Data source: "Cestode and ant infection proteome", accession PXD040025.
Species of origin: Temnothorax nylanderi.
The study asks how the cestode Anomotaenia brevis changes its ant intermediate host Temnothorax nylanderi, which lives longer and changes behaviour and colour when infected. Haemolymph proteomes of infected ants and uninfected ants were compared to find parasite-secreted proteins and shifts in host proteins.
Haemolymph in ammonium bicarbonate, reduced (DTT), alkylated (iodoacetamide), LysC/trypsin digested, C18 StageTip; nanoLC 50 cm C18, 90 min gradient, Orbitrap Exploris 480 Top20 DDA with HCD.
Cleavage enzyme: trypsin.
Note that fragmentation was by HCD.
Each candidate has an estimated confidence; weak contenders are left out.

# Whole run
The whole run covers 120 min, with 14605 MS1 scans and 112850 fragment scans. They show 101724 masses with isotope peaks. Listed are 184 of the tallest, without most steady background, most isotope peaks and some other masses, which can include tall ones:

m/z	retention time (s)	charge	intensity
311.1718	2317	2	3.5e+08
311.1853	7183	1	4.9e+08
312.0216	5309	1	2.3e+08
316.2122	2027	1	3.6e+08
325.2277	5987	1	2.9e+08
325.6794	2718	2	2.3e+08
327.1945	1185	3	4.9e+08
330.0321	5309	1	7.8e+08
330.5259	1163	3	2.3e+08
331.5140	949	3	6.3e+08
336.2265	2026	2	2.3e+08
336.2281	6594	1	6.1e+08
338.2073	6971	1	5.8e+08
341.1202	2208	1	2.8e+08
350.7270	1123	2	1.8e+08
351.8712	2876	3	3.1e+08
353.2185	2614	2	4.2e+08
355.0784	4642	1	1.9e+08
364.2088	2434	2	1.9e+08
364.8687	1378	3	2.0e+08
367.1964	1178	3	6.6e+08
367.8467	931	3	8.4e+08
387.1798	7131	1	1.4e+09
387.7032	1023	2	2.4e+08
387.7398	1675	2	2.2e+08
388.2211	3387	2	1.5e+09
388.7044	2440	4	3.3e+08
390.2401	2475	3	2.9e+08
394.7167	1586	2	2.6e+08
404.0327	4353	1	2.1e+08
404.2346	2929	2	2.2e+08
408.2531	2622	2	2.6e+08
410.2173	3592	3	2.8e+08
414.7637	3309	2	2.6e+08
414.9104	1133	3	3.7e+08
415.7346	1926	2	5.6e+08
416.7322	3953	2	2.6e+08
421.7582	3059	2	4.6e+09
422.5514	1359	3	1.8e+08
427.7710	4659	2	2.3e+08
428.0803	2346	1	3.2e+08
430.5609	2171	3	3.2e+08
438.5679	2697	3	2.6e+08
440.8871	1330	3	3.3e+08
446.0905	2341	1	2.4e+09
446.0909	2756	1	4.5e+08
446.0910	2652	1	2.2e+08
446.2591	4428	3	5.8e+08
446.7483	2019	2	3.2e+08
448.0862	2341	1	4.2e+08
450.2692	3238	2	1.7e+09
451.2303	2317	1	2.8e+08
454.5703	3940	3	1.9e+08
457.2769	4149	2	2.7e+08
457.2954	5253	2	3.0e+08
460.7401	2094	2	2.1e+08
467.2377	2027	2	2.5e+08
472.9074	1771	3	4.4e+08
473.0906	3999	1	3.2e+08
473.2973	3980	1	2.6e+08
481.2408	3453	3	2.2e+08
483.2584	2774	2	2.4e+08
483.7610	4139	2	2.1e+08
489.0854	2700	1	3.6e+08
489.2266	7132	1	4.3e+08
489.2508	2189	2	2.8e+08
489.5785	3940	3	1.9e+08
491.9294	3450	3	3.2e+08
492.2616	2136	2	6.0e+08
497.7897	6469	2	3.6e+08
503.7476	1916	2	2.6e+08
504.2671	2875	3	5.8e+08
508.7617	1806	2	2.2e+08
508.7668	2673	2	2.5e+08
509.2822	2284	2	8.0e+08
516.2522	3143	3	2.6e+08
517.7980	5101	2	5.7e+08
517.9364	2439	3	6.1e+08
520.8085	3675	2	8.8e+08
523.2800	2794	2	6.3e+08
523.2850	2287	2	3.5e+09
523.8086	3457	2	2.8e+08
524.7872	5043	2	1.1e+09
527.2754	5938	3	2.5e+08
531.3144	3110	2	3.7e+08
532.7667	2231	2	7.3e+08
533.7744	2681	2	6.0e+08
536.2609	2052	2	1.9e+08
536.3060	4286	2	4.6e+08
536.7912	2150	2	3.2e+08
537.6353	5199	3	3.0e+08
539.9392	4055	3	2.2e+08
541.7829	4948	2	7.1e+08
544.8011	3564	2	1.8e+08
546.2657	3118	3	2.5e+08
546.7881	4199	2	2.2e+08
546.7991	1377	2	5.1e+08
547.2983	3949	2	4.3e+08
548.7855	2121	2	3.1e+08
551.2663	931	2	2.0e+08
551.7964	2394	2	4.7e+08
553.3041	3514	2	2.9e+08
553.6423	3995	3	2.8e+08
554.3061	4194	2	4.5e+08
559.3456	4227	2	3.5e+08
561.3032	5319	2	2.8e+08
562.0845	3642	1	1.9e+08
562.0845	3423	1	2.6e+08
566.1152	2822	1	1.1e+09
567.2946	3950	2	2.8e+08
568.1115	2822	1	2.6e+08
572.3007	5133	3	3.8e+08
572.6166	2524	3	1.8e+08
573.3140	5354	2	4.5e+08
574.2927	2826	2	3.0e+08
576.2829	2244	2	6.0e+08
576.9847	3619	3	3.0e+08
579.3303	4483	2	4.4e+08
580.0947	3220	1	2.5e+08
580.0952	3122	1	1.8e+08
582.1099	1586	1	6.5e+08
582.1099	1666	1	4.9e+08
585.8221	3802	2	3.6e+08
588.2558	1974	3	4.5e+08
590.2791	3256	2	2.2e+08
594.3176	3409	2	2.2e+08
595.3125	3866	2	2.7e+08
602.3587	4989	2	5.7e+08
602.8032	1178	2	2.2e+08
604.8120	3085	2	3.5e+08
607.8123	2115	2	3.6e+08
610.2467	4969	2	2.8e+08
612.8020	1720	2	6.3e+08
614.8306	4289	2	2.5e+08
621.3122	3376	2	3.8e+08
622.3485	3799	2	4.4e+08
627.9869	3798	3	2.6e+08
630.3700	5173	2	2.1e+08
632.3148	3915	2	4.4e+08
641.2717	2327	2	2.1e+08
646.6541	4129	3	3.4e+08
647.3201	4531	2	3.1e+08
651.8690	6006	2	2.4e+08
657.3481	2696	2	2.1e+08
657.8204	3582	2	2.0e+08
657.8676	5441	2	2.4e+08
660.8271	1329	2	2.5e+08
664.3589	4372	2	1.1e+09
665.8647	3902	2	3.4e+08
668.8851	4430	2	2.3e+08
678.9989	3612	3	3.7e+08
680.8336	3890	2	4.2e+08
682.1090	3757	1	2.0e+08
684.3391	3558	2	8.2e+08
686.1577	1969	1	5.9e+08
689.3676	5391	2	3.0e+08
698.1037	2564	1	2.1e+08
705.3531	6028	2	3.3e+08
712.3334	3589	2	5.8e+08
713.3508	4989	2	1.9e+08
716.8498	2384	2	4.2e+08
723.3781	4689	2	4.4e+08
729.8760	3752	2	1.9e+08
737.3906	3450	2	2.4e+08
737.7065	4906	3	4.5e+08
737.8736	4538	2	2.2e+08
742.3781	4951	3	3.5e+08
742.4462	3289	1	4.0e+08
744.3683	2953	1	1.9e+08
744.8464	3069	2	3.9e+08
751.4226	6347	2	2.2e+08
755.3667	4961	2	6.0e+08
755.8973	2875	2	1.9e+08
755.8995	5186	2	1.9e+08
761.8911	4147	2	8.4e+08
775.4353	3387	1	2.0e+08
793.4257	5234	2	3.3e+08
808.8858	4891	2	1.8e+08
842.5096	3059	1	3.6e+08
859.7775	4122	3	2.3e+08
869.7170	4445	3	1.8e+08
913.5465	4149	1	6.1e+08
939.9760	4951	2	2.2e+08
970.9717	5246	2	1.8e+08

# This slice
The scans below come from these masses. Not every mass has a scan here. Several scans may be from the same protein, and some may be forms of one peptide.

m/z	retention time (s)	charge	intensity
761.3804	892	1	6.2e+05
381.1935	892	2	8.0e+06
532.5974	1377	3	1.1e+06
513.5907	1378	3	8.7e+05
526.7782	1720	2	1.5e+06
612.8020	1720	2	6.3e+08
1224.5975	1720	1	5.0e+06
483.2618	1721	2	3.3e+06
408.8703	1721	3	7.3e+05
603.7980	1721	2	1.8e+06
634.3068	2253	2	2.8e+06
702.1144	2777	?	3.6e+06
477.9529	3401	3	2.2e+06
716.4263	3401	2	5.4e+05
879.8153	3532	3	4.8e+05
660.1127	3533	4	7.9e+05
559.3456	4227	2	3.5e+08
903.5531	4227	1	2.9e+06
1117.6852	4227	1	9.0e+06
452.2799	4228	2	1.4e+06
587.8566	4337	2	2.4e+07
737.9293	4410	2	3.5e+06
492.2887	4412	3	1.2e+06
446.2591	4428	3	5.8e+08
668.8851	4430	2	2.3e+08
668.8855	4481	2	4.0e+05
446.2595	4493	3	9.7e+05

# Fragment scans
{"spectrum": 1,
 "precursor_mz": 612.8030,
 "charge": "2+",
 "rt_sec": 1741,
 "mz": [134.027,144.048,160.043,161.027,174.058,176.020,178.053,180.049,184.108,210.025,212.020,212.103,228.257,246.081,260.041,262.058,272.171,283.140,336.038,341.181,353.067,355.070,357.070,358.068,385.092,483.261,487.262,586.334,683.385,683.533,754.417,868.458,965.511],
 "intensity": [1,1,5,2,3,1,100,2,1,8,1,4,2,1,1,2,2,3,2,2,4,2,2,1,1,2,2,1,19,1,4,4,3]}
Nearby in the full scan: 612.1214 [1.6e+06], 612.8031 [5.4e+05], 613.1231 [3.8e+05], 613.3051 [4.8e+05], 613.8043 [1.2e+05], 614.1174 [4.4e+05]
Ranked matches:
- GDSPNAPVSQPR (99%)
From: Apolipophorins (DBV15_00558, A0A4S2KSG0, Temnothorax longispinosus)
Annotated peaks: y2 = 272.171, y4 = 487.262, y5 = 586.334, y6 = 683.385, y7 = 754.417, y8 = 868.458, y9 = 965.511, y9^2 = 483.261

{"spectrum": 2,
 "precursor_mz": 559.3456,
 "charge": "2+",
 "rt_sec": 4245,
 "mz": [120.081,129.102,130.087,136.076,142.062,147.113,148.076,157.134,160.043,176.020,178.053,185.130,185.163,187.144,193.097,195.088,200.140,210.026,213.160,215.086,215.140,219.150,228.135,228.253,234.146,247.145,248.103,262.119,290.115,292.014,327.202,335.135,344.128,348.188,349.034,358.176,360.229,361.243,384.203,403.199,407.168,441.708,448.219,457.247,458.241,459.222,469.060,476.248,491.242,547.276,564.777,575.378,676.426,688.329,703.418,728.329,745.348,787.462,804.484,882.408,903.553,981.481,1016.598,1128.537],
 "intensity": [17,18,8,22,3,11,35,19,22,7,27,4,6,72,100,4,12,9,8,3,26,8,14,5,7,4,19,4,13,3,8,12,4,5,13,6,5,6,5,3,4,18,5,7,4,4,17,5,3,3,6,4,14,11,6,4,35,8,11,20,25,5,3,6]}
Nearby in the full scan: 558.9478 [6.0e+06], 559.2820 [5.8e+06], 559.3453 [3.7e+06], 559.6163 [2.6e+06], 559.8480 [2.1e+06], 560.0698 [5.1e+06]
Ranked matches:
- TIVQTTLTLK (99%)
From: Apolipophorins (DBV15_00558, A0A4S2KSG0, Temnothorax longispinosus)
Annotated peaks: y1 = 147.113, y3 = 361.243, y5 = 575.378, y6 = 676.426, y7 = 804.484, y8 = 903.553, b2 = 215.140, y1-18 = 129.102, y1-17 = 130.087, y7-17 = 787.462, a2 = 187.144

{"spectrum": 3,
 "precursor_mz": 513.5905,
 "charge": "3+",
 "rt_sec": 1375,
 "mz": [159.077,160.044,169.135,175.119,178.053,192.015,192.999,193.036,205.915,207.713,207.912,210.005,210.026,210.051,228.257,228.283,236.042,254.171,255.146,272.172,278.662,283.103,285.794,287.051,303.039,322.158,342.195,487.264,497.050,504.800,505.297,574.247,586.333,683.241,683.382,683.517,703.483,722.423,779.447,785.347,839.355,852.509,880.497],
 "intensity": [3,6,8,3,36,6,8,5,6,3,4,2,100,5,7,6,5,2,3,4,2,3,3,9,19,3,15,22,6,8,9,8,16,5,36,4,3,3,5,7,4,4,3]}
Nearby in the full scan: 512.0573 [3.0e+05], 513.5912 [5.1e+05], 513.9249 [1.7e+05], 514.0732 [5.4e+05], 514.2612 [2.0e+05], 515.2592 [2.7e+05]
Relative to scan 1, the neutral mass is about 314.16 Da heavier. Recurring here: that scan's y2, y4, y5 and y6.
Ranked matches:
- GEKGDSPNAPVSQPR (99%)
From: Apolipophorins (DBV15_00558, A0A4S2KSG0, Temnothorax longispinosus)
Annotated peaks: y1 = 175.119, y2 = 272.172, y4 = 487.264, y5 = 586.333, y6 = 683.382, y6^2 = 342.195, b6 = 574.247, b8 = 785.347, y2-17 = 255.146, b9-17 = 839.355, a2 = 159.077

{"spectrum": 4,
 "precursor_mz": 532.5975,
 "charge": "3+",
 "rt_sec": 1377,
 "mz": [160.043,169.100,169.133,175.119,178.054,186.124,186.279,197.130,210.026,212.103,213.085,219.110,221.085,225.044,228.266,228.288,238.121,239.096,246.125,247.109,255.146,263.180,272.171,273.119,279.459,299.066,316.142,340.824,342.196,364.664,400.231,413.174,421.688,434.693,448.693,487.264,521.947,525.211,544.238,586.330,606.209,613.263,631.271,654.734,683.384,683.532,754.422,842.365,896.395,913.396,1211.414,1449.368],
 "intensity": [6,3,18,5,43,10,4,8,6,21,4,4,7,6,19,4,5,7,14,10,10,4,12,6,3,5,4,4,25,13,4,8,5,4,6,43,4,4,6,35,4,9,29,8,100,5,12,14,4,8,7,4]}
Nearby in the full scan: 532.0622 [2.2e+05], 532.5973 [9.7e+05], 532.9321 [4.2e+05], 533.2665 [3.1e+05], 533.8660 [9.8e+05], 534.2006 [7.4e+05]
Against scan 3, this peptide measures about 57.02 Da heavier. Shared peaks include scan 3's y1, y2, y4, y5, y6 and y6^2. Moved by the same mass: that scan's b6 to 631.271, b8 to 842.365.
Ranked matches:
- (+57.02)-GEKGDSPNAPVSQPR (55%)
- GE(+57.02)KGDSPNAPVSQPR (5%)
- GEKGD(+57.02)SPNAPVSQPR (5%)
From: Apolipophorins (DBV15_00558, A0A4S2KSG0, Temnothorax longispinosus), if the peptide is right
Annotated peaks (top candidate): y1 = 175.119, y2 = 272.171, y3 = 400.231, y4 = 487.264, y5 = 586.330, y6 = 683.384, y6^2 = 342.196, y7 = 754.422, b5 = 544.238, b6 = 631.271, b6^2 = 316.142, b7^2 = 364.664, b8 = 842.365, b8^2 = 421.688, b9 = 913.396, y2-17 = 255.146, b6-18 = 613.263, b8-17^2 = 413.174, b9-17^2 = 448.693, internal-PV-28 = 169.133, internal-KG = 186.124, internal-PV = 197.130, internal-PN = 212.103

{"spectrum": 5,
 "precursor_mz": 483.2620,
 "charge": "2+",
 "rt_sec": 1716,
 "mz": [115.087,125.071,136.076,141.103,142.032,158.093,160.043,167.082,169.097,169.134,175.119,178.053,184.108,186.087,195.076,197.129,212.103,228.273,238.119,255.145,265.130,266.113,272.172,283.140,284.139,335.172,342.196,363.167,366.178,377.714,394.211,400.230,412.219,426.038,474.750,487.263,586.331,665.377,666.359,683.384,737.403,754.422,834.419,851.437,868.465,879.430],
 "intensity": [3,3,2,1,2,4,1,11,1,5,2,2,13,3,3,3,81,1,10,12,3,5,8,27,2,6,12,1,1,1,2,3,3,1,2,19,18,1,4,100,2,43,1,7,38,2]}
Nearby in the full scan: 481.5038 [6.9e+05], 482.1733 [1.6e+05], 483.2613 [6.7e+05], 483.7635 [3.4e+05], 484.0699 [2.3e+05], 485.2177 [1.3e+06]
Relative to scan 1, this peptide measures about 259.08 Da lighter. The two peak together, so the shorter may have broken off the longer in the ion source. Shared peaks include that scan's y2, y4, y5, y6, y7 and y8.
Ranked matches:
- PNAPVSQPR (99%)
From: Apolipophorins (DBV15_00558, A0A4S2KSG0, Temnothorax longispinosus)
Annotated peaks: y1 = 175.119, y2 = 272.172, y3 = 400.230, y4 = 487.263, y5 = 586.331, y6 = 683.384, y6^2 = 342.196, y7 = 754.422, y7^2 = 377.714, y8 = 868.465, b2 = 212.103, b3 = 283.140, y1-17 = 158.093, y6-18 = 665.377, y6-17 = 666.359, y8-17 = 851.437, b2-17 = 195.076, b3-18 = 265.130, b3-17 = 266.113, b4-17 = 363.167, a2 = 184.108, a3 = 255.145, precursor-17^2 = 474.750, internal-AP-28 = 141.103, internal-AP = 169.097, internal-PV-28 = 169.134, internal-NA = 186.087, internal-PV = 197.129, internal-PVSQ = 412.219

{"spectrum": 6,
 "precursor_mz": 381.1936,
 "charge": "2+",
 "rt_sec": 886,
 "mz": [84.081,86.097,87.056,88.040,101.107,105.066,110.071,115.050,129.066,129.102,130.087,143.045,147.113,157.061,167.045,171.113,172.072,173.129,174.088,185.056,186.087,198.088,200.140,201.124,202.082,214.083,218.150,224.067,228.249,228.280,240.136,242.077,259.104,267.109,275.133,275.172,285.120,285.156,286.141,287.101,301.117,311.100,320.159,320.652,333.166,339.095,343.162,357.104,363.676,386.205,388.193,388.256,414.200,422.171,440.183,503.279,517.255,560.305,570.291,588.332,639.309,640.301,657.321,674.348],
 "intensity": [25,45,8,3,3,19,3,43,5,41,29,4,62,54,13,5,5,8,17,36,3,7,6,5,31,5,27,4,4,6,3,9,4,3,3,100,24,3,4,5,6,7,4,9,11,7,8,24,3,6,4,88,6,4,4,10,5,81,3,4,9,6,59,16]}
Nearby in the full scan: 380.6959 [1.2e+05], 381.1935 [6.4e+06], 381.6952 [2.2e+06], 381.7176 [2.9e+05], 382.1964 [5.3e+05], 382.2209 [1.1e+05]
Ranked matches:
- SNGDIGAK (99%)
From: Apolipophorins (DBV15_00558, A0A4S2KSG0, Temnothorax longispinosus)
Annotated peaks: y1 = 147.113, y2 = 218.150, y3 = 275.172, y4 = 388.256, y5 = 503.279, y6 = 560.305, y7 = 674.348, b2 = 202.082, b3 = 259.104, y1-18 = 129.102, y1-17 = 130.087, y2-18 = 200.140, y2-17 = 201.124, y7-17 = 657.321, b2-17 = 185.056, b3-17 = 242.077, b4-17 = 357.104, a2 = 174.088, internal-GA = 129.066, internal-IG = 171.113, internal-NG = 172.072, internal-GDI = 286.141, internal-NGD = 287.101, internal-GDIG = 343.162, imm K-17 = 84.081, imm L/I = 86.097, imm N = 87.056, imm D = 88.040, imm K = 101.107

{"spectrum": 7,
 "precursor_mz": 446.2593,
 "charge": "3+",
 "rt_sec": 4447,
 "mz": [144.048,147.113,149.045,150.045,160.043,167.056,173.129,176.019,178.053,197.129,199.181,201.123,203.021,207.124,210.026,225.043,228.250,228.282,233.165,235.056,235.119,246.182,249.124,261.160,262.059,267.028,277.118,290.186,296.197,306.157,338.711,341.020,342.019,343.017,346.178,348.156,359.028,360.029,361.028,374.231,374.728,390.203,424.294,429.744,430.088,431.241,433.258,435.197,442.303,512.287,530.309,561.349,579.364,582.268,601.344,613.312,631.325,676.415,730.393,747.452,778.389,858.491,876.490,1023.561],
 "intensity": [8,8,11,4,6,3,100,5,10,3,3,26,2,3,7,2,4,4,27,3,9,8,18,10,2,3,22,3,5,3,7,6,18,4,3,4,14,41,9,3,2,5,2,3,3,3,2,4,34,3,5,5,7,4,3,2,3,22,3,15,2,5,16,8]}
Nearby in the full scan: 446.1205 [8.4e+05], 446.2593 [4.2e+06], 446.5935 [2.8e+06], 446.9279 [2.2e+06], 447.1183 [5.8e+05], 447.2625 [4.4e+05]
Ranked matches:
- SLIFEAPHPVVK (99%)
From: Apolipophorins (DBV15_00558, A0A4S2KSG0, Temnothorax longispinosus)
Annotated peaks: y1 = 147.113, y2 = 246.182, y3^2 = 173.129, y4 = 442.303, y5 = 579.364, y5^2 = 290.186, y6 = 676.415, y6^2 = 338.711, y7 = 747.452, y7^2 = 374.231, y8 = 876.490, y9 = 1023.561, y9^2 = 512.287, b2 = 201.123, y4-18 = 424.294, y8-18 = 858.491, y8-18^2 = 429.744, b3-18 = 296.197, internal-PV = 197.129, internal-PH-28 = 207.124, internal-IF-28 = 233.165, internal-PH = 235.119, internal-FE-28 = 249.124, internal-IF = 261.160, internal-FE = 277.118, internal-APH = 306.157, internal-FEA = 348.156, internal-IFE = 390.203, internal-PHPV = 431.241, internal-HPVV = 433.258, internal-EAPH = 435.197, internal-PHPVV = 530.309

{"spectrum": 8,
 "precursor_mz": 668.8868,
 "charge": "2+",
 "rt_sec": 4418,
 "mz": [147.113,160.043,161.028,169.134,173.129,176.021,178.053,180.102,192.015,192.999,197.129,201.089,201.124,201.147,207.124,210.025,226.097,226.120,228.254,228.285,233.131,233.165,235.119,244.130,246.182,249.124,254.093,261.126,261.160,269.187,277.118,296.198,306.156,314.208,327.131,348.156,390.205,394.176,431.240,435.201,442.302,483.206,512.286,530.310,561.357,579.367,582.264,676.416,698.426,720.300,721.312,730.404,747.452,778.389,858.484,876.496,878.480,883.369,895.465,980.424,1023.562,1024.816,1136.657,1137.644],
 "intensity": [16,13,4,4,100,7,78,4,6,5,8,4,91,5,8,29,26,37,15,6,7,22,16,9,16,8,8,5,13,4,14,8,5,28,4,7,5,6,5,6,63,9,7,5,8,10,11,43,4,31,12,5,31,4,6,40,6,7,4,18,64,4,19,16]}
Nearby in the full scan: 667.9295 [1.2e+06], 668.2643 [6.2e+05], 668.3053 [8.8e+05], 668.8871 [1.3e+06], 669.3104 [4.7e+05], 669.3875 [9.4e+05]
The same neutral mass as scan 7, at another charge and at about the same time. The peaks in common include scan 7's y2, y4, y5, y6, y7, y8, y9 and y9^2.
Ranked matches:
- SLIFEAPHPVVK (99%)
From: Apolipophorins (DBV15_00558, A0A4S2KSG0, Temnothorax longispinosus)
Annotated peaks: y1 = 147.113, y2 = 246.182, y4 = 442.302, y5 = 579.367, y6 = 676.416, y7 = 747.452, y8 = 876.496, y9 = 1023.562, y9^2 = 512.286, y10 = 1136.657, b2 = 201.124, b3 = 314.208, b8 = 895.465, y8-18 = 858.484, b3-18 = 296.198, a2 = 173.129, internal-PV-28 = 169.134, internal-PV = 197.129, internal-EA = 201.089, internal-PH-28 = 207.124, internal-IF-28 = 233.165, internal-PH = 235.119, internal-FE-28 = 249.124, internal-IF = 261.160, internal-FE = 277.118, internal-APH = 306.156, internal-FEA = 348.156, internal-IFE = 390.205, internal-PHPV = 431.240, internal-EAPH = 435.201, internal-PHPVV = 530.310

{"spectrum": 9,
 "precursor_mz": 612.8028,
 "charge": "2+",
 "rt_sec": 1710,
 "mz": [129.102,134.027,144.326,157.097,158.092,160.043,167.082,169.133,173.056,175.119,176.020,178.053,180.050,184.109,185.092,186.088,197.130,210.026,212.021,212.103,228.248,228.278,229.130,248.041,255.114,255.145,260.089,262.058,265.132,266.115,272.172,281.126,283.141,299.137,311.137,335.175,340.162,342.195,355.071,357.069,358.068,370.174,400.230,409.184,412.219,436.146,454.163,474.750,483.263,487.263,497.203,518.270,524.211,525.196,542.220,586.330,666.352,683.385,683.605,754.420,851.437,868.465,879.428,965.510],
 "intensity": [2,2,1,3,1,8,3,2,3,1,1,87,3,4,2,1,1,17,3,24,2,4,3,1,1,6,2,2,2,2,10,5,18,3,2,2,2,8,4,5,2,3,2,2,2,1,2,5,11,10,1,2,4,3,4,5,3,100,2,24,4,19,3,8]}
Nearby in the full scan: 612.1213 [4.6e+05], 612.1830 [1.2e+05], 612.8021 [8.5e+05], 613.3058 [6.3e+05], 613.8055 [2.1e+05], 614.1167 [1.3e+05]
The same precursor as scan 1. Recurring here: scan 1's y2, y4, y5, y6, y7, y8, y9 and y9^2.
Ranked matches:
- GDSPNAPVSQPR (99%)
From: Apolipophorins (DBV15_00558, A0A4S2KSG0, Temnothorax longispinosus)
Annotated peaks: y1 = 175.119, y2 = 272.172, y3 = 400.230, y4 = 487.263, y5 = 586.330, y6 = 683.385, y6^2 = 342.195, y7 = 754.420, y8 = 868.465, y9 = 965.510, y9^2 = 483.263, b2 = 173.056, b3 = 260.089, b6 = 542.220, y1-17 = 158.092, y2-17 = 255.145, y6-17 = 666.352, y8-17 = 851.437, y9-17^2 = 474.750, y10-17^2 = 518.270, b6-18 = 524.211, b6-17 = 525.196, internal-SP-28 = 157.097, internal-SP-18 = 167.082, internal-PV-28 = 169.133, internal-PN-28 = 184.109, internal-SP = 185.092, internal-NA = 186.088, internal-PV = 197.130, internal-PN = 212.103, internal-SPN-18 = 281.126, internal-PNA = 283.141, internal-SPN = 299.137, internal-SPNA = 370.174, internal-PVSQ = 412.219

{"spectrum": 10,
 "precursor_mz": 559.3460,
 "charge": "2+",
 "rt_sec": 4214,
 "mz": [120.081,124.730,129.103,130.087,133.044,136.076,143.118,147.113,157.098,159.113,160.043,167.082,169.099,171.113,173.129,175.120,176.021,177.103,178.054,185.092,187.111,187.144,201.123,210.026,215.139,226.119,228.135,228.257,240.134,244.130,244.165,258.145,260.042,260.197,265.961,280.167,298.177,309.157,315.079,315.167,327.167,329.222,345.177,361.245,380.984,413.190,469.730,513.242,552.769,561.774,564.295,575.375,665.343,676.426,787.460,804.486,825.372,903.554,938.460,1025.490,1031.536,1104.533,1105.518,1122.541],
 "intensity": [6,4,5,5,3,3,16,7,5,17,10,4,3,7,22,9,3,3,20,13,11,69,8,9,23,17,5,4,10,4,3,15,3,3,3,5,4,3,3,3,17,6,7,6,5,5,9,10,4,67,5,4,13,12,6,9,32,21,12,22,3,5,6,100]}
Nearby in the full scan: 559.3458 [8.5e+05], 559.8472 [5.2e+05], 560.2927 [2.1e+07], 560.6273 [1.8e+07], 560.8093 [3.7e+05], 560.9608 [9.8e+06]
The same precursor as scan 2. Shared peaks include that scan's b2, y1, y3, y5, y6, y7 and y8.
Ranked matches:
- TIVQTTLTLK (99%)
From: Apolipophorins (DBV15_00558, A0A4S2KSG0, Temnothorax longispinosus)
Annotated peaks: y1 = 147.113, y2 = 260.197, y3 = 361.245, y5 = 575.375, y6 = 676.426, y7 = 804.486, y8 = 903.554, b2 = 215.139, y1-18 = 129.103, y1-17 = 130.087, y7-17 = 787.460, a2 = 187.144

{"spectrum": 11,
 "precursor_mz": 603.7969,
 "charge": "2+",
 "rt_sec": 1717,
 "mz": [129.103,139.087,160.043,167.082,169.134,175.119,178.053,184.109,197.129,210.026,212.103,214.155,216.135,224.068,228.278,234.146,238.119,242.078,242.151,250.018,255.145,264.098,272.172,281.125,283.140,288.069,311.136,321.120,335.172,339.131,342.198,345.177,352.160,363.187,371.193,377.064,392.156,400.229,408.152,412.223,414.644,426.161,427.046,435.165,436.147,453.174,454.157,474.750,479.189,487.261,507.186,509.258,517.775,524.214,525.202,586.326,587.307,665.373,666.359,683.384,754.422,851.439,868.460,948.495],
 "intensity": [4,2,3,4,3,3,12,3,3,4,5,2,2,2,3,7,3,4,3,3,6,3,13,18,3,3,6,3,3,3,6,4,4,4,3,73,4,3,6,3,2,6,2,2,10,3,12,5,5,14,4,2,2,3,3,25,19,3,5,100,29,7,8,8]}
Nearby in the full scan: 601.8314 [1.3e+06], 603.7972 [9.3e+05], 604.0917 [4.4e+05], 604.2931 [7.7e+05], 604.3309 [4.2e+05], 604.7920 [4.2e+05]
Against scan 9, this peptide measures about 18.01 Da lighter. Recurring here: that scan's y2, y3, y4, y5, y6, y6^2, y7 and y8. Shifted by that mass: that scan's b3 to 242.078, b6 to 524.214.
Ranked matches:
- GDS(-18.01)PNAPVSQPR (75%)
- GD(-18.01)SPNAPVSQPR (10%)
From: Apolipophorins (DBV15_00558, A0A4S2KSG0, Temnothorax longispinosus)
Annotated peaks (top candidate): y1 = 175.119, y2 = 272.172, y3 = 400.229, y4 = 487.261, y5 = 586.326, y6 = 683.384, y6^2 = 342.198, y7 = 754.422, y8 = 868.460, y10^2 = 517.775, b3 = 242.078, b4 = 339.131, b5 = 453.174, b6 = 524.214, y2-17 = 255.145, y6-18 = 665.373, y6-17 = 666.359, y8-17 = 851.439, y9-17 = 948.495, y9-17^2 = 474.750, y10-17^2 = 509.258, b3-18 = 224.068, b4-18 = 321.120, b5-18 = 435.165, b5-17 = 436.147, b6-17 = 507.186, a4 = 311.136, internal-S(-18.01)P-28 = 139.087, internal-S(-18.01)P = 167.082, internal-PV-28 = 169.134, internal-PN-28 = 184.109, internal-PV = 197.129, internal-PN = 212.103, internal-S(-18.01)PN = 281.125, internal-PNA = 283.140, internal-S(-18.01)PNA = 352.160, internal-PVSQ = 412.223

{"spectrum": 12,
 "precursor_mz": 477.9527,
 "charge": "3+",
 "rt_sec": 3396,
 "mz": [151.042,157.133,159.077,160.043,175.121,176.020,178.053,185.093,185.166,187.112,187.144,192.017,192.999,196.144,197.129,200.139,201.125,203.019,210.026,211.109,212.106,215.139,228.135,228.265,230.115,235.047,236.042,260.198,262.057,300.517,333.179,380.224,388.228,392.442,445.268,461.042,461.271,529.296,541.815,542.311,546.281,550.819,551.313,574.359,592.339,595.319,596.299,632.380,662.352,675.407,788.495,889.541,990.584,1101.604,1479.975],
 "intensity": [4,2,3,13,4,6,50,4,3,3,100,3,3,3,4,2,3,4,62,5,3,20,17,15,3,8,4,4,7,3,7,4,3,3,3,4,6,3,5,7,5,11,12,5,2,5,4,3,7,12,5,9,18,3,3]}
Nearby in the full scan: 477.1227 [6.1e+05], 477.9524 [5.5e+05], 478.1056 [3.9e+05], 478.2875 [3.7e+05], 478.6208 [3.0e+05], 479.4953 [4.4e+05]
Against scan 10, the neutral mass is about 314.16 Da heavier. Recurring here: that scan's b2. Shifted by that mass: that scan's y1 to 461.271 (y4 here), y2 to 574.359 (y5 here), y3 to 675.407 (y6 here), y5 to 889.541 (y8 here), y6 to 990.584 (y9 here).
Ranked matches:
- TIVQTTLTLKGEK (99%)
From: Apolipophorins (DBV15_00558, A0A4S2KSG0, Temnothorax longispinosus)
Annotated peaks: y3 = 333.179, y4 = 461.271, y5 = 574.359, y6 = 675.407, y7 = 788.495, y8 = 889.541, y8^2 = 445.268, y9 = 990.584, b2 = 215.139, y10-17 = 1101.604, y10-18^2 = 550.819, y10-17^2 = 551.313, b2-18 = 197.129, a2 = 187.144, internal-VQ-28 = 200.139, internal-QT-18 = 212.106, internal-VQ = 228.135, internal-QT = 230.115

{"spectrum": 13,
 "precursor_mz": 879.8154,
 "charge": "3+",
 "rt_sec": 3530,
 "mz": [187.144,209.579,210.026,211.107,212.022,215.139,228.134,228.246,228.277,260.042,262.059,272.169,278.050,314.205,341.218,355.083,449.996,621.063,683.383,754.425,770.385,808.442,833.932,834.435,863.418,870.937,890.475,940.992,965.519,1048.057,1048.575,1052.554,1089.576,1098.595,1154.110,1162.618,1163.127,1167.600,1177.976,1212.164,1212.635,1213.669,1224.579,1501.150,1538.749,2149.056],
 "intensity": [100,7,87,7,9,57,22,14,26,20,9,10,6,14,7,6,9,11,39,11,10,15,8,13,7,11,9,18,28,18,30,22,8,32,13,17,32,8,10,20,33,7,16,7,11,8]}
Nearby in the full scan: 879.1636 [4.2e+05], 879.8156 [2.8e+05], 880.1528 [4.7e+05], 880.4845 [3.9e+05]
Relative to scan 12, this peptide measures about 1205.59 Da heavier. Recurring here: scan 12's b2. Moved by the same mass, divided by the ion's charge: scan 12's y3 to 1538.749 (y15 here), y8^2 to 1048.057 (y20^2 here).
Ranked matches:
- TIVQTTLTLKGEKGDSPNAPVSQPR (99%)
From: Apolipophorins (DBV15_00558, A0A4S2KSG0, Temnothorax longispinosus)
Annotated peaks: y2 = 272.169, y6 = 683.383, y7 = 754.425, y9 = 965.519, y10 = 1052.554, y12 = 1224.579, y15 = 1538.749, y16^2 = 833.932, y17^2 = 890.475, y18^2 = 940.992, y20^2 = 1048.057, y21^2 = 1098.595, y22^2 = 1162.618, y23^2 = 1212.164, b2 = 215.139, b3 = 314.205, y21-18^2 = 1089.576, y22-17^2 = 1154.110, a2 = 187.144, internal-VQ = 228.134, internal-IVQ = 341.218, y16^2 isotope = 834.435, y22^2 isotope = 1163.127

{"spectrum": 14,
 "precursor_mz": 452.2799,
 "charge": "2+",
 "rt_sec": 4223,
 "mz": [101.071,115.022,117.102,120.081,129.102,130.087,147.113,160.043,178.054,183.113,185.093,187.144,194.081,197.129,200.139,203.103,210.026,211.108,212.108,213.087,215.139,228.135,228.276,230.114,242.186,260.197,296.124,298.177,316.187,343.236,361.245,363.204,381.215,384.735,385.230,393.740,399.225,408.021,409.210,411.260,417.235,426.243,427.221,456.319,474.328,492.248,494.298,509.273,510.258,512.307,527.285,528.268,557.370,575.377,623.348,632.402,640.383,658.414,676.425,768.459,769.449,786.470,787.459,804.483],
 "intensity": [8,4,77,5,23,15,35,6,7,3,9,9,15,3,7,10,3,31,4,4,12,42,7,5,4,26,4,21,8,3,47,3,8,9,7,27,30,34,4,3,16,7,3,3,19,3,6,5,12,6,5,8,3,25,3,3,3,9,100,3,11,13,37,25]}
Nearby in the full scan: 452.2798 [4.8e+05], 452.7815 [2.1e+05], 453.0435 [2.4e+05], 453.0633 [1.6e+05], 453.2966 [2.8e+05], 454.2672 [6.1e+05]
Against scan 2, this peptide measures about 214.13 Da lighter. The two peak together, so the shorter may have broken off the longer in the ion source. Recurring here: scan 2's y1, y3, y5, y6 and y7.
Ranked matches:
- VQTTLTLK (99%)
From: Apolipophorins (DBV15_00558, A0A4S2KSG0, Temnothorax longispinosus)
Annotated peaks: y1 = 147.113, y2 = 260.197, y3 = 361.245, y4 = 474.328, y5 = 575.377, y6 = 676.425, y7 = 804.483, b2 = 228.135, y1-18 = 129.102, y1-17 = 130.087, y2-18 = 242.186, y3-18 = 343.236, y4-18 = 456.319, y5-18 = 557.370, y6-18 = 658.414, y7-18 = 786.470, y7-17 = 787.459, y7-18^2 = 393.740, b2-17 = 211.108, a2 = 200.139, internal-TT-18 = 185.093, internal-TL-28 = 187.144, internal-TL-18 = 197.129, internal-TT = 203.103, internal-TL = 215.139, internal-QT = 230.114, internal-TTL-18 = 298.177, internal-TTL = 316.187, internal-TTLT = 417.235, imm Q = 101.071

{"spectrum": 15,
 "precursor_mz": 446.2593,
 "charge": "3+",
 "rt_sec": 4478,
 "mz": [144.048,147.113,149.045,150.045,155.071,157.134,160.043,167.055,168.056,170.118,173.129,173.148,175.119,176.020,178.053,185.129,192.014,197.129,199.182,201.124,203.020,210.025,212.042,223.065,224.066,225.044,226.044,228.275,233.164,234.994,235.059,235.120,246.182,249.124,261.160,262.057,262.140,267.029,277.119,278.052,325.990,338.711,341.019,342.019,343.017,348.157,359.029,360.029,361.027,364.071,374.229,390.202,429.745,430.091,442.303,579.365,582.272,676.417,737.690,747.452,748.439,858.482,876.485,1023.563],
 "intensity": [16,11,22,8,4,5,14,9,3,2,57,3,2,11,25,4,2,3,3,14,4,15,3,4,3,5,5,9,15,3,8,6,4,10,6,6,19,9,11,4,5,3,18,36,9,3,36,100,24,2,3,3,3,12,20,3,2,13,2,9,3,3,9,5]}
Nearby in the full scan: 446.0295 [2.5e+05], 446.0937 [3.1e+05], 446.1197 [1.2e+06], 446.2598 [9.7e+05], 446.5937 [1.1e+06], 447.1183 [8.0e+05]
The same precursor as scan 7. Recurring here: that scan's y3^2, y4, y5, y6, y6^2, y7, y7^2 and y9.
Ranked matches:
- SLIFEAPHPVVK (99%)
From: Apolipophorins (DBV15_00558, A0A4S2KSG0, Temnothorax longispinosus)
Annotated peaks: y1 = 147.113, y2 = 246.182, y3^2 = 173.129, y4 = 442.303, y5 = 579.365, y6 = 676.417, y6^2 = 338.711, y7 = 747.452, y7^2 = 374.229, y9 = 1023.563, b2 = 201.124, y8-18 = 858.482, y8-18^2 = 429.745, internal-FEA = 348.157, internal-IFE = 390.202

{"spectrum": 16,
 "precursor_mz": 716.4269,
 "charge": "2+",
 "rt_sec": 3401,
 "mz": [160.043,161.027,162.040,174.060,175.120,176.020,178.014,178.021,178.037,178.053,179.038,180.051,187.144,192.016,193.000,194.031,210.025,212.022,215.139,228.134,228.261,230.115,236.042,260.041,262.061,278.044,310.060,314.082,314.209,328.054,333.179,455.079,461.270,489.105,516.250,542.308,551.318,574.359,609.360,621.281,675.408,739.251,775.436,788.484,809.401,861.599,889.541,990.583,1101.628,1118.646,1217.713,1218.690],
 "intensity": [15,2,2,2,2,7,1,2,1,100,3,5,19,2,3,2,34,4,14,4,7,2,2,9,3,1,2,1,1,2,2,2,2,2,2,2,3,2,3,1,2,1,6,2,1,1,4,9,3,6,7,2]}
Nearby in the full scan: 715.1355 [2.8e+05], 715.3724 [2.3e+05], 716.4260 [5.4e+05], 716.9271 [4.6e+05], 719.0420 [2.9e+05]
The same neutral mass as scan 12, at another charge and at about the same time. The peaks in common include scan 12's b2, y3, y4, y5, y6, y7, y8 and y9.
Ranked matches:
- TIVQTTLTLKGEK (99%)
From: Apolipophorins (DBV15_00558, A0A4S2KSG0, Temnothorax longispinosus)
Annotated peaks: y3 = 333.179, y4 = 461.270, y5 = 574.359, y6 = 675.408, y7 = 788.484, y8 = 889.541, y9 = 990.583, y10 = 1118.646, y11 = 1217.713, y11^2 = 609.360, b2 = 215.139, b3 = 314.209, y10-17 = 1101.628, y10-17^2 = 551.318, a2 = 187.144

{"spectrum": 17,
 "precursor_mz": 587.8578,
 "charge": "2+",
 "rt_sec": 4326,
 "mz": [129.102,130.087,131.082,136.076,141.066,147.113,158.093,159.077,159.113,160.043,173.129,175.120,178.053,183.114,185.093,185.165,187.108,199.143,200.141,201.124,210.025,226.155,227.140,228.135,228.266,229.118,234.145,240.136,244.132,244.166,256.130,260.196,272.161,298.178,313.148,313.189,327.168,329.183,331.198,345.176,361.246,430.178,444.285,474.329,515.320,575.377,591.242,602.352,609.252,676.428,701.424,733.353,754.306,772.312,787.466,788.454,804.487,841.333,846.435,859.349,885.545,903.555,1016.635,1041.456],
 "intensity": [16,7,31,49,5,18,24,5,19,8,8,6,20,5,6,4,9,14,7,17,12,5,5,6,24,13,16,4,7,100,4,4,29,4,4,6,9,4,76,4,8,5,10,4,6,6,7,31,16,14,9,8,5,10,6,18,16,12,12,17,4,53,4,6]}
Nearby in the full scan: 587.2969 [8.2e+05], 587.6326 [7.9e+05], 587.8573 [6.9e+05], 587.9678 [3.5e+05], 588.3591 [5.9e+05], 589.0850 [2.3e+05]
Relative to scan 10, the neutral mass is about 57.02 Da heavier. The peaks in common include scan 10's y1, y2, y3, y5, y6, y7 and y8. Shifted by that mass: scan 10's b2 to 272.161.
Ranked matches:
- (+57.02)-TIVQTTLTLK (75%)
From: Apolipophorins (DBV15_00558, A0A4S2KSG0, Temnothorax longispinosus), if the peptide is right
Annotated peaks: y1 = 147.113, y2 = 260.196, y3 = 361.246, y4 = 474.329, y5 = 575.377, y6 = 676.428, y7 = 804.487, y8 = 903.555, y9 = 1016.635, b1 = 159.077, b2 = 272.161, y1-18 = 129.102, y1-17 = 130.087, y8-18 = 885.545, a1 = 131.082, a2 = 244.166, internal-VQT = 329.183

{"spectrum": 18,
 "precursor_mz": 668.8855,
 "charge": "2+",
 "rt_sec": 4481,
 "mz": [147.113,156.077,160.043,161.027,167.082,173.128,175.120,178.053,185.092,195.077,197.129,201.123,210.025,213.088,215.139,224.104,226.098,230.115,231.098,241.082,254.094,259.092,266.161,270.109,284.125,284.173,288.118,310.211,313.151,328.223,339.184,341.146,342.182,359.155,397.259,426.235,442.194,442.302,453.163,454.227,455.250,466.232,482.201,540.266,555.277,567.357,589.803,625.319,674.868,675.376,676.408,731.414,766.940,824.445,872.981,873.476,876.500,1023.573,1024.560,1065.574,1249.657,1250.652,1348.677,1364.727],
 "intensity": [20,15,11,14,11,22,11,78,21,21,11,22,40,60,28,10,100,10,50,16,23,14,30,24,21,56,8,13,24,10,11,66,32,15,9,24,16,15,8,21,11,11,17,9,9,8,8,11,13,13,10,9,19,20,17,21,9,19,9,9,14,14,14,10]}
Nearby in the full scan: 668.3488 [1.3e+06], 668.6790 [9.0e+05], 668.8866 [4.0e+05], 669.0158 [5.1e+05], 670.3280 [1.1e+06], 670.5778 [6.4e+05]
Same neutral mass as scan 7, in a different charge state. Shared peaks include scan 7's b2, y1, y4, y6, y8 and y9.
Ranked matches:
- SLIFEAPHPVVK (90%)
From: Apolipophorins (DBV15_00558, A0A4S2KSG0, Temnothorax longispinosus)
Annotated peaks: y1 = 147.113, y4 = 442.302, y6 = 676.408, y8 = 876.500, y9 = 1023.573, b2 = 201.123, y3-17 = 328.223, a2 = 173.128

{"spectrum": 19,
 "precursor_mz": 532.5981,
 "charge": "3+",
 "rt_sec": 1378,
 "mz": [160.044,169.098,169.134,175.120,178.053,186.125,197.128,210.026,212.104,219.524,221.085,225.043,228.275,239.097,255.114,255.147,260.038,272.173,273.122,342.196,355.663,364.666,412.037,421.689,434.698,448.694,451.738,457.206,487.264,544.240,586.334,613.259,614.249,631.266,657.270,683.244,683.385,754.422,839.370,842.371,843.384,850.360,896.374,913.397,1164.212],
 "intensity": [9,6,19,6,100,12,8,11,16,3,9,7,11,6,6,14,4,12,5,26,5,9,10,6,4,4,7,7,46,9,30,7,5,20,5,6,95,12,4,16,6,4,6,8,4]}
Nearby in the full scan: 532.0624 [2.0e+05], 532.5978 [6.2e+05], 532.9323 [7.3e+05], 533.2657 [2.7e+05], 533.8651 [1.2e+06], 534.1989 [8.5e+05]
Ranked matches:
- (+57.02)-GEKGDSPNAPVSQPR (40%)
- GE(+57.02)KGDSPNAPVSQPR (10%)
- GEKGD(+57.02)SPNAPVSQPR (10%)
- GEK(+57.02)GDSPNAPVSQPR (5%)
From: Apolipophorins (DBV15_00558, A0A4S2KSG0, Temnothorax longispinosus), if the peptide is right
Annotated peaks (top candidate): y1 = 175.120, y2 = 272.173, y4 = 487.264, y5 = 586.334, y6 = 683.385, y6^2 = 342.196, y7 = 754.422, b5 = 544.240, b6 = 631.266, b7^2 = 364.666, b8 = 842.371, b8^2 = 421.689, b9 = 913.397, b9^2 = 457.206, y2-17 = 255.147, b6-18 = 613.259, b6-17 = 614.249, b7-18^2 = 355.663, b9-17 = 896.374, b9-17^2 = 448.694, internal-AP = 169.098, internal-PV-28 = 169.134, internal-KG = 186.125, internal-PV = 197.128, internal-PN = 212.104

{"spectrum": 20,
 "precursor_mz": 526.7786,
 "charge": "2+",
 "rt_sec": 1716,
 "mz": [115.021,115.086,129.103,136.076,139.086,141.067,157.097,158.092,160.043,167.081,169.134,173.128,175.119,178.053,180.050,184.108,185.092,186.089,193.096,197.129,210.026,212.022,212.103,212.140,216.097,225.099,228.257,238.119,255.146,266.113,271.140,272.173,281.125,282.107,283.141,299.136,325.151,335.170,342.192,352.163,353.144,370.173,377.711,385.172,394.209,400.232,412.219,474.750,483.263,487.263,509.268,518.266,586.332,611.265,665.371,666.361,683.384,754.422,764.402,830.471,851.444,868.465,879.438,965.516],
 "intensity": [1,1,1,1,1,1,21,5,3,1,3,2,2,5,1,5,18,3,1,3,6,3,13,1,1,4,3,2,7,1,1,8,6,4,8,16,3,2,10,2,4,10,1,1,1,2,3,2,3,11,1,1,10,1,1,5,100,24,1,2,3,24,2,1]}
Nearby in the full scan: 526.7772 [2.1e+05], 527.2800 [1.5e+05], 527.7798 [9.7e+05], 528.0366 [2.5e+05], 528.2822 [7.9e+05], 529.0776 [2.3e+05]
Relative to scan 5, the neutral mass is about 87.03 Da heavier. The two peak together, so the shorter may have broken off the longer in the ion source. The peaks in common include that scan's y3, y4, y5, y6, y6^2, y7, y7^2 and y8. Shifted by that mass: scan 5's b2 to 299.136 (b3 here), b3 to 370.173 (b4 here).
Ranked matches:
- SPNAPVSQPR (99%)
From: Apolipophorins (DBV15_00558, A0A4S2KSG0, Temnothorax longispinosus)
Annotated peaks: y1 = 175.119, y2 = 272.173, y3 = 400.232, y4 = 487.263, y5 = 586.332, y6 = 683.384, y6^2 = 342.192, y7 = 754.422, y7^2 = 377.711, y8 = 868.465, y9 = 965.516, y9^2 = 483.263, b2 = 185.092, b3 = 299.136, b4 = 370.173, y1-17 = 158.092, y2-17 = 255.146, y6-18 = 665.371, y6-17 = 666.361, y8-17 = 851.444, y9-17^2 = 474.750, b2-18 = 167.081, b3-18 = 281.125, b3-17 = 282.107, b4-18 = 352.163, b4-17 = 353.144, a2 = 157.097, a3 = 271.140, precursor-17^2 = 518.266, internal-PV-28 = 169.134, internal-PN-28 = 184.108, internal-NA = 186.089, internal-PV = 197.129, internal-PN = 212.103, internal-SQ = 216.097, internal-PNA = 283.141, internal-PVSQ = 412.219

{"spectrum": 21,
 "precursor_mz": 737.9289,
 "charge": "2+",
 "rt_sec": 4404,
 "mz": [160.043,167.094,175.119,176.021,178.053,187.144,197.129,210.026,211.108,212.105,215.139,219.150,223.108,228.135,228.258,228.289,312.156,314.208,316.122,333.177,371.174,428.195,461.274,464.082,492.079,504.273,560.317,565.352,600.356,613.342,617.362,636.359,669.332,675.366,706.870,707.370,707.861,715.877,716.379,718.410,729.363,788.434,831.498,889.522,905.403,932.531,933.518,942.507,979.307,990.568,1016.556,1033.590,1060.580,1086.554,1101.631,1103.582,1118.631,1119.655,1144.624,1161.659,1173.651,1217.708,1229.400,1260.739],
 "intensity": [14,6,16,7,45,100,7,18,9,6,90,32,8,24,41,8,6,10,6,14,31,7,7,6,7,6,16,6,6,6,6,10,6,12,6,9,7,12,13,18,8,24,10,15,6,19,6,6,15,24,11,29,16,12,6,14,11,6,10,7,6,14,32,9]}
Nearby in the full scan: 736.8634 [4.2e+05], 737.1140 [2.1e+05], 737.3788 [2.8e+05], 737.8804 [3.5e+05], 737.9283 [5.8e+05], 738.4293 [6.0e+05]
Against scan 16, the neutral mass is about 43.00 Da heavier. Shared peaks include that scan's b2, b3 and y3. Moved by the same mass: scan 16's y4 to 504.273, y5 to 617.362, y6 to 718.410, y7 to 831.498, y8 to 932.531.
Ranked matches:
- TIVQTTLTLK(+43.01)GEK (90%)
From: Apolipophorins (DBV15_00558, A0A4S2KSG0, Temnothorax longispinosus)
Annotated peaks: y3 = 333.177, y4 = 504.273, y5 = 617.362, y6 = 718.410, y7 = 831.498, y8 = 932.531, y9 = 1033.590, y10 = 1161.659, b2 = 215.139, b3 = 314.208, b11^2 = 600.356, y9-17 = 1016.556, y10-17 = 1144.624, b2-18 = 197.129, a2 = 187.144

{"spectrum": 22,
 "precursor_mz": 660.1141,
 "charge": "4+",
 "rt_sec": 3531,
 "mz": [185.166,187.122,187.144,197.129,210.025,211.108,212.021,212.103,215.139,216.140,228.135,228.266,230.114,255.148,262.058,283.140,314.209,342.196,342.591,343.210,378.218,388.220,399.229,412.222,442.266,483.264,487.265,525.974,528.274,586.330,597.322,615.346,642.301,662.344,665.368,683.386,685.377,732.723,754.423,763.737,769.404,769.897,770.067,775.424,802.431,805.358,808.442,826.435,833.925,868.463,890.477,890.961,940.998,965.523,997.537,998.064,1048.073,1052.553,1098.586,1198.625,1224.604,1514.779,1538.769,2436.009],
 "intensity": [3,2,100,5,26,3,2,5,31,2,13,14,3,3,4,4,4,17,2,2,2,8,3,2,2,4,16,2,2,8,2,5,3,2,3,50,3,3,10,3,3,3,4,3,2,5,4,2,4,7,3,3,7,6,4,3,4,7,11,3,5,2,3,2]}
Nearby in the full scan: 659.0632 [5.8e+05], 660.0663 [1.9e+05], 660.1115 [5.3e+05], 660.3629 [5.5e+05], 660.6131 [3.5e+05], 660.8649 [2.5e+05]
Same neutral mass as scan 13, in a different charge state and at about the same time. Shared peaks include scan 13's y10, y12, y15, y16^2, y17^2, y18^2, y20^2 and y21^2.
Ranked matches:
- TIVQTTLTLKGEKGDSPNAPVSQPR (99%)
From: Apolipophorins (DBV15_00558, A0A4S2KSG0, Temnothorax longispinosus)
Annotated peaks: y4 = 487.265, y5 = 586.330, y6 = 683.386, y6^2 = 342.196, y7 = 754.423, y8 = 868.463, y9 = 965.523, y9^2 = 483.264, y10 = 1052.553, y12 = 1224.604, y15 = 1538.769, y16^2 = 833.925, y17^2 = 890.477, y18^2 = 940.998, y19^2 = 997.537, y19^3 = 665.368, y20^2 = 1048.073, y21^2 = 1098.586, y21^3 = 732.723, y22^3 = 775.424, y23^3 = 808.442, b2 = 215.139, b3 = 314.209, b4 = 442.266, y2-17 = 255.148, b2-18 = 197.129, a2 = 187.144, internal-PN = 212.103, internal-VQ = 228.135, internal-QT = 230.114, internal-PNA = 283.140, internal-PVSQ = 412.222

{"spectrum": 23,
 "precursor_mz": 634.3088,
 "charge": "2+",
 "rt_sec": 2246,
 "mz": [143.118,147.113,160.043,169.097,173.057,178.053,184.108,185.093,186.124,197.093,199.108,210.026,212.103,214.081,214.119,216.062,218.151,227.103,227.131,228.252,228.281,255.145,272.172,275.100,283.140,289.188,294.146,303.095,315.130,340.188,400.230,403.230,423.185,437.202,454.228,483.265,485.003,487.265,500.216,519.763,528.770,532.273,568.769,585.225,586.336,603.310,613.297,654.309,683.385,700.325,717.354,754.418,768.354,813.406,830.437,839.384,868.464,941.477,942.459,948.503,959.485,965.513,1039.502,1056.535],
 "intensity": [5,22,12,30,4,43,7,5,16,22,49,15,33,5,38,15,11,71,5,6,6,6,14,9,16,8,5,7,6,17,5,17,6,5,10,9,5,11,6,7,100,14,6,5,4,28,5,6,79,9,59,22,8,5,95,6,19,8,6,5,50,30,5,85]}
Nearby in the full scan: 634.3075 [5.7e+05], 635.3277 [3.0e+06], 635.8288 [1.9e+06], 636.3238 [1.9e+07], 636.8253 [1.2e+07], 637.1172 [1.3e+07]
Compared with scan 1, the neutral mass is about 43.01 Da heavier. Recurring here: scan 1's y2, y4, y5, y6, y7, y8, y9 and y9^2.
Ranked matches:
- (+43.01)-GDSPNAPVSQPR (80%)
From: Apolipophorins (DBV15_00558, A0A4S2KSG0, Temnothorax longispinosus), if the peptide is right
Annotated peaks: y2 = 272.172, y3 = 400.230, y4 = 487.265, y5 = 586.336, y6 = 683.385, y7 = 754.418, y8 = 868.464, y9 = 965.513, y9^2 = 483.265, b2 = 216.062, b3 = 303.095, b6 = 585.225, y2-17 = 255.145, y9-17 = 948.503, a3 = 275.100

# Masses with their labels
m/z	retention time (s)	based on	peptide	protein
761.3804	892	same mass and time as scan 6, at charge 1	SNGDIGAK	Apolipophorins (A0A4S2KSG0)
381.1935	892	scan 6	SNGDIGAK	Apolipophorins (A0A4S2KSG0)
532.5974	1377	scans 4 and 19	(+57.02)-GEKGDSPNAPVSQPR (uncertain)	Apolipophorins (A0A4S2KSG0), if the peptide is right
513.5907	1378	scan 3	GEKGDSPNAPVSQPR	Apolipophorins (A0A4S2KSG0)
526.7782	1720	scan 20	SPNAPVSQPR	Apolipophorins (A0A4S2KSG0)
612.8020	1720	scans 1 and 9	GDSPNAPVSQPR	Apolipophorins (A0A4S2KSG0)
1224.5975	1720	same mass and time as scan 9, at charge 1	GDSPNAPVSQPR	Apolipophorins (A0A4S2KSG0)
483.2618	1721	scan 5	PNAPVSQPR	Apolipophorins (A0A4S2KSG0)
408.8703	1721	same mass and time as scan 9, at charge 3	GDSPNAPVSQPR	Apolipophorins (A0A4S2KSG0)
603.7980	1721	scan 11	GDS(-18.01)PNAPVSQPR (site uncertain)	Apolipophorins (A0A4S2KSG0)
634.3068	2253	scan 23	(+43.01)-GDSPNAPVSQPR (uncertain)	Apolipophorins (A0A4S2KSG0), if the peptide is right
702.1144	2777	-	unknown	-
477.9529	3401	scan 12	TIVQTTLTLKGEK	Apolipophorins (A0A4S2KSG0)
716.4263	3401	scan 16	TIVQTTLTLKGEK	Apolipophorins (A0A4S2KSG0)
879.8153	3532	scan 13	TIVQTTLTLKGEKGDSPNAPVSQPR	Apolipophorins (A0A4S2KSG0)
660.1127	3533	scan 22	TIVQTTLTLKGEKGDSPNAPVSQPR	Apolipophorins (A0A4S2KSG0)
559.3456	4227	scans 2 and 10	TIVQTTLTLK	Apolipophorins (A0A4S2KSG0)
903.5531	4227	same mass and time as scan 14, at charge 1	VQTTLTLK	Apolipophorins (A0A4S2KSG0)
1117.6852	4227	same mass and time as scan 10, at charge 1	TIVQTTLTLK	Apolipophorins (A0A4S2KSG0)
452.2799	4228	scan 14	VQTTLTLK	Apolipophorins (A0A4S2KSG0)
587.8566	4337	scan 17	(+57.02)-TIVQTTLTLK (uncertain)	Apolipophorins (A0A4S2KSG0), if the peptide is right
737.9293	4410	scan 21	TIVQTTLTLK(+43.01)GEK	Apolipophorins (A0A4S2KSG0)
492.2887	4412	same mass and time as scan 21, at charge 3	TIVQTTLTLK(+43.01)GEK	Apolipophorins (A0A4S2KSG0)
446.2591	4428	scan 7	SLIFEAPHPVVK	Apolipophorins (A0A4S2KSG0)
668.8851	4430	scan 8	SLIFEAPHPVVK	Apolipophorins (A0A4S2KSG0)
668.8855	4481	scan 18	SLIFEAPHPVVK	Apolipophorins (A0A4S2KSG0)
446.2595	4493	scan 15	SLIFEAPHPVVK	Apolipophorins (A0A4S2KSG0)

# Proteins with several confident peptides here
- Scans 1, 2, 3, 5, 6, 7, 8, 9, 10, 11, 12, 13, 14, 15, 16, 18, 20, 21 and 22: 10 peptides of Apolipophorins (DBV15_00558, A0A4S2KSG0, Temnothorax longispinosus). These scans cover residues 297-341 of its 3437 residues. Scans 4, 17, 19 and 23 may belong here too.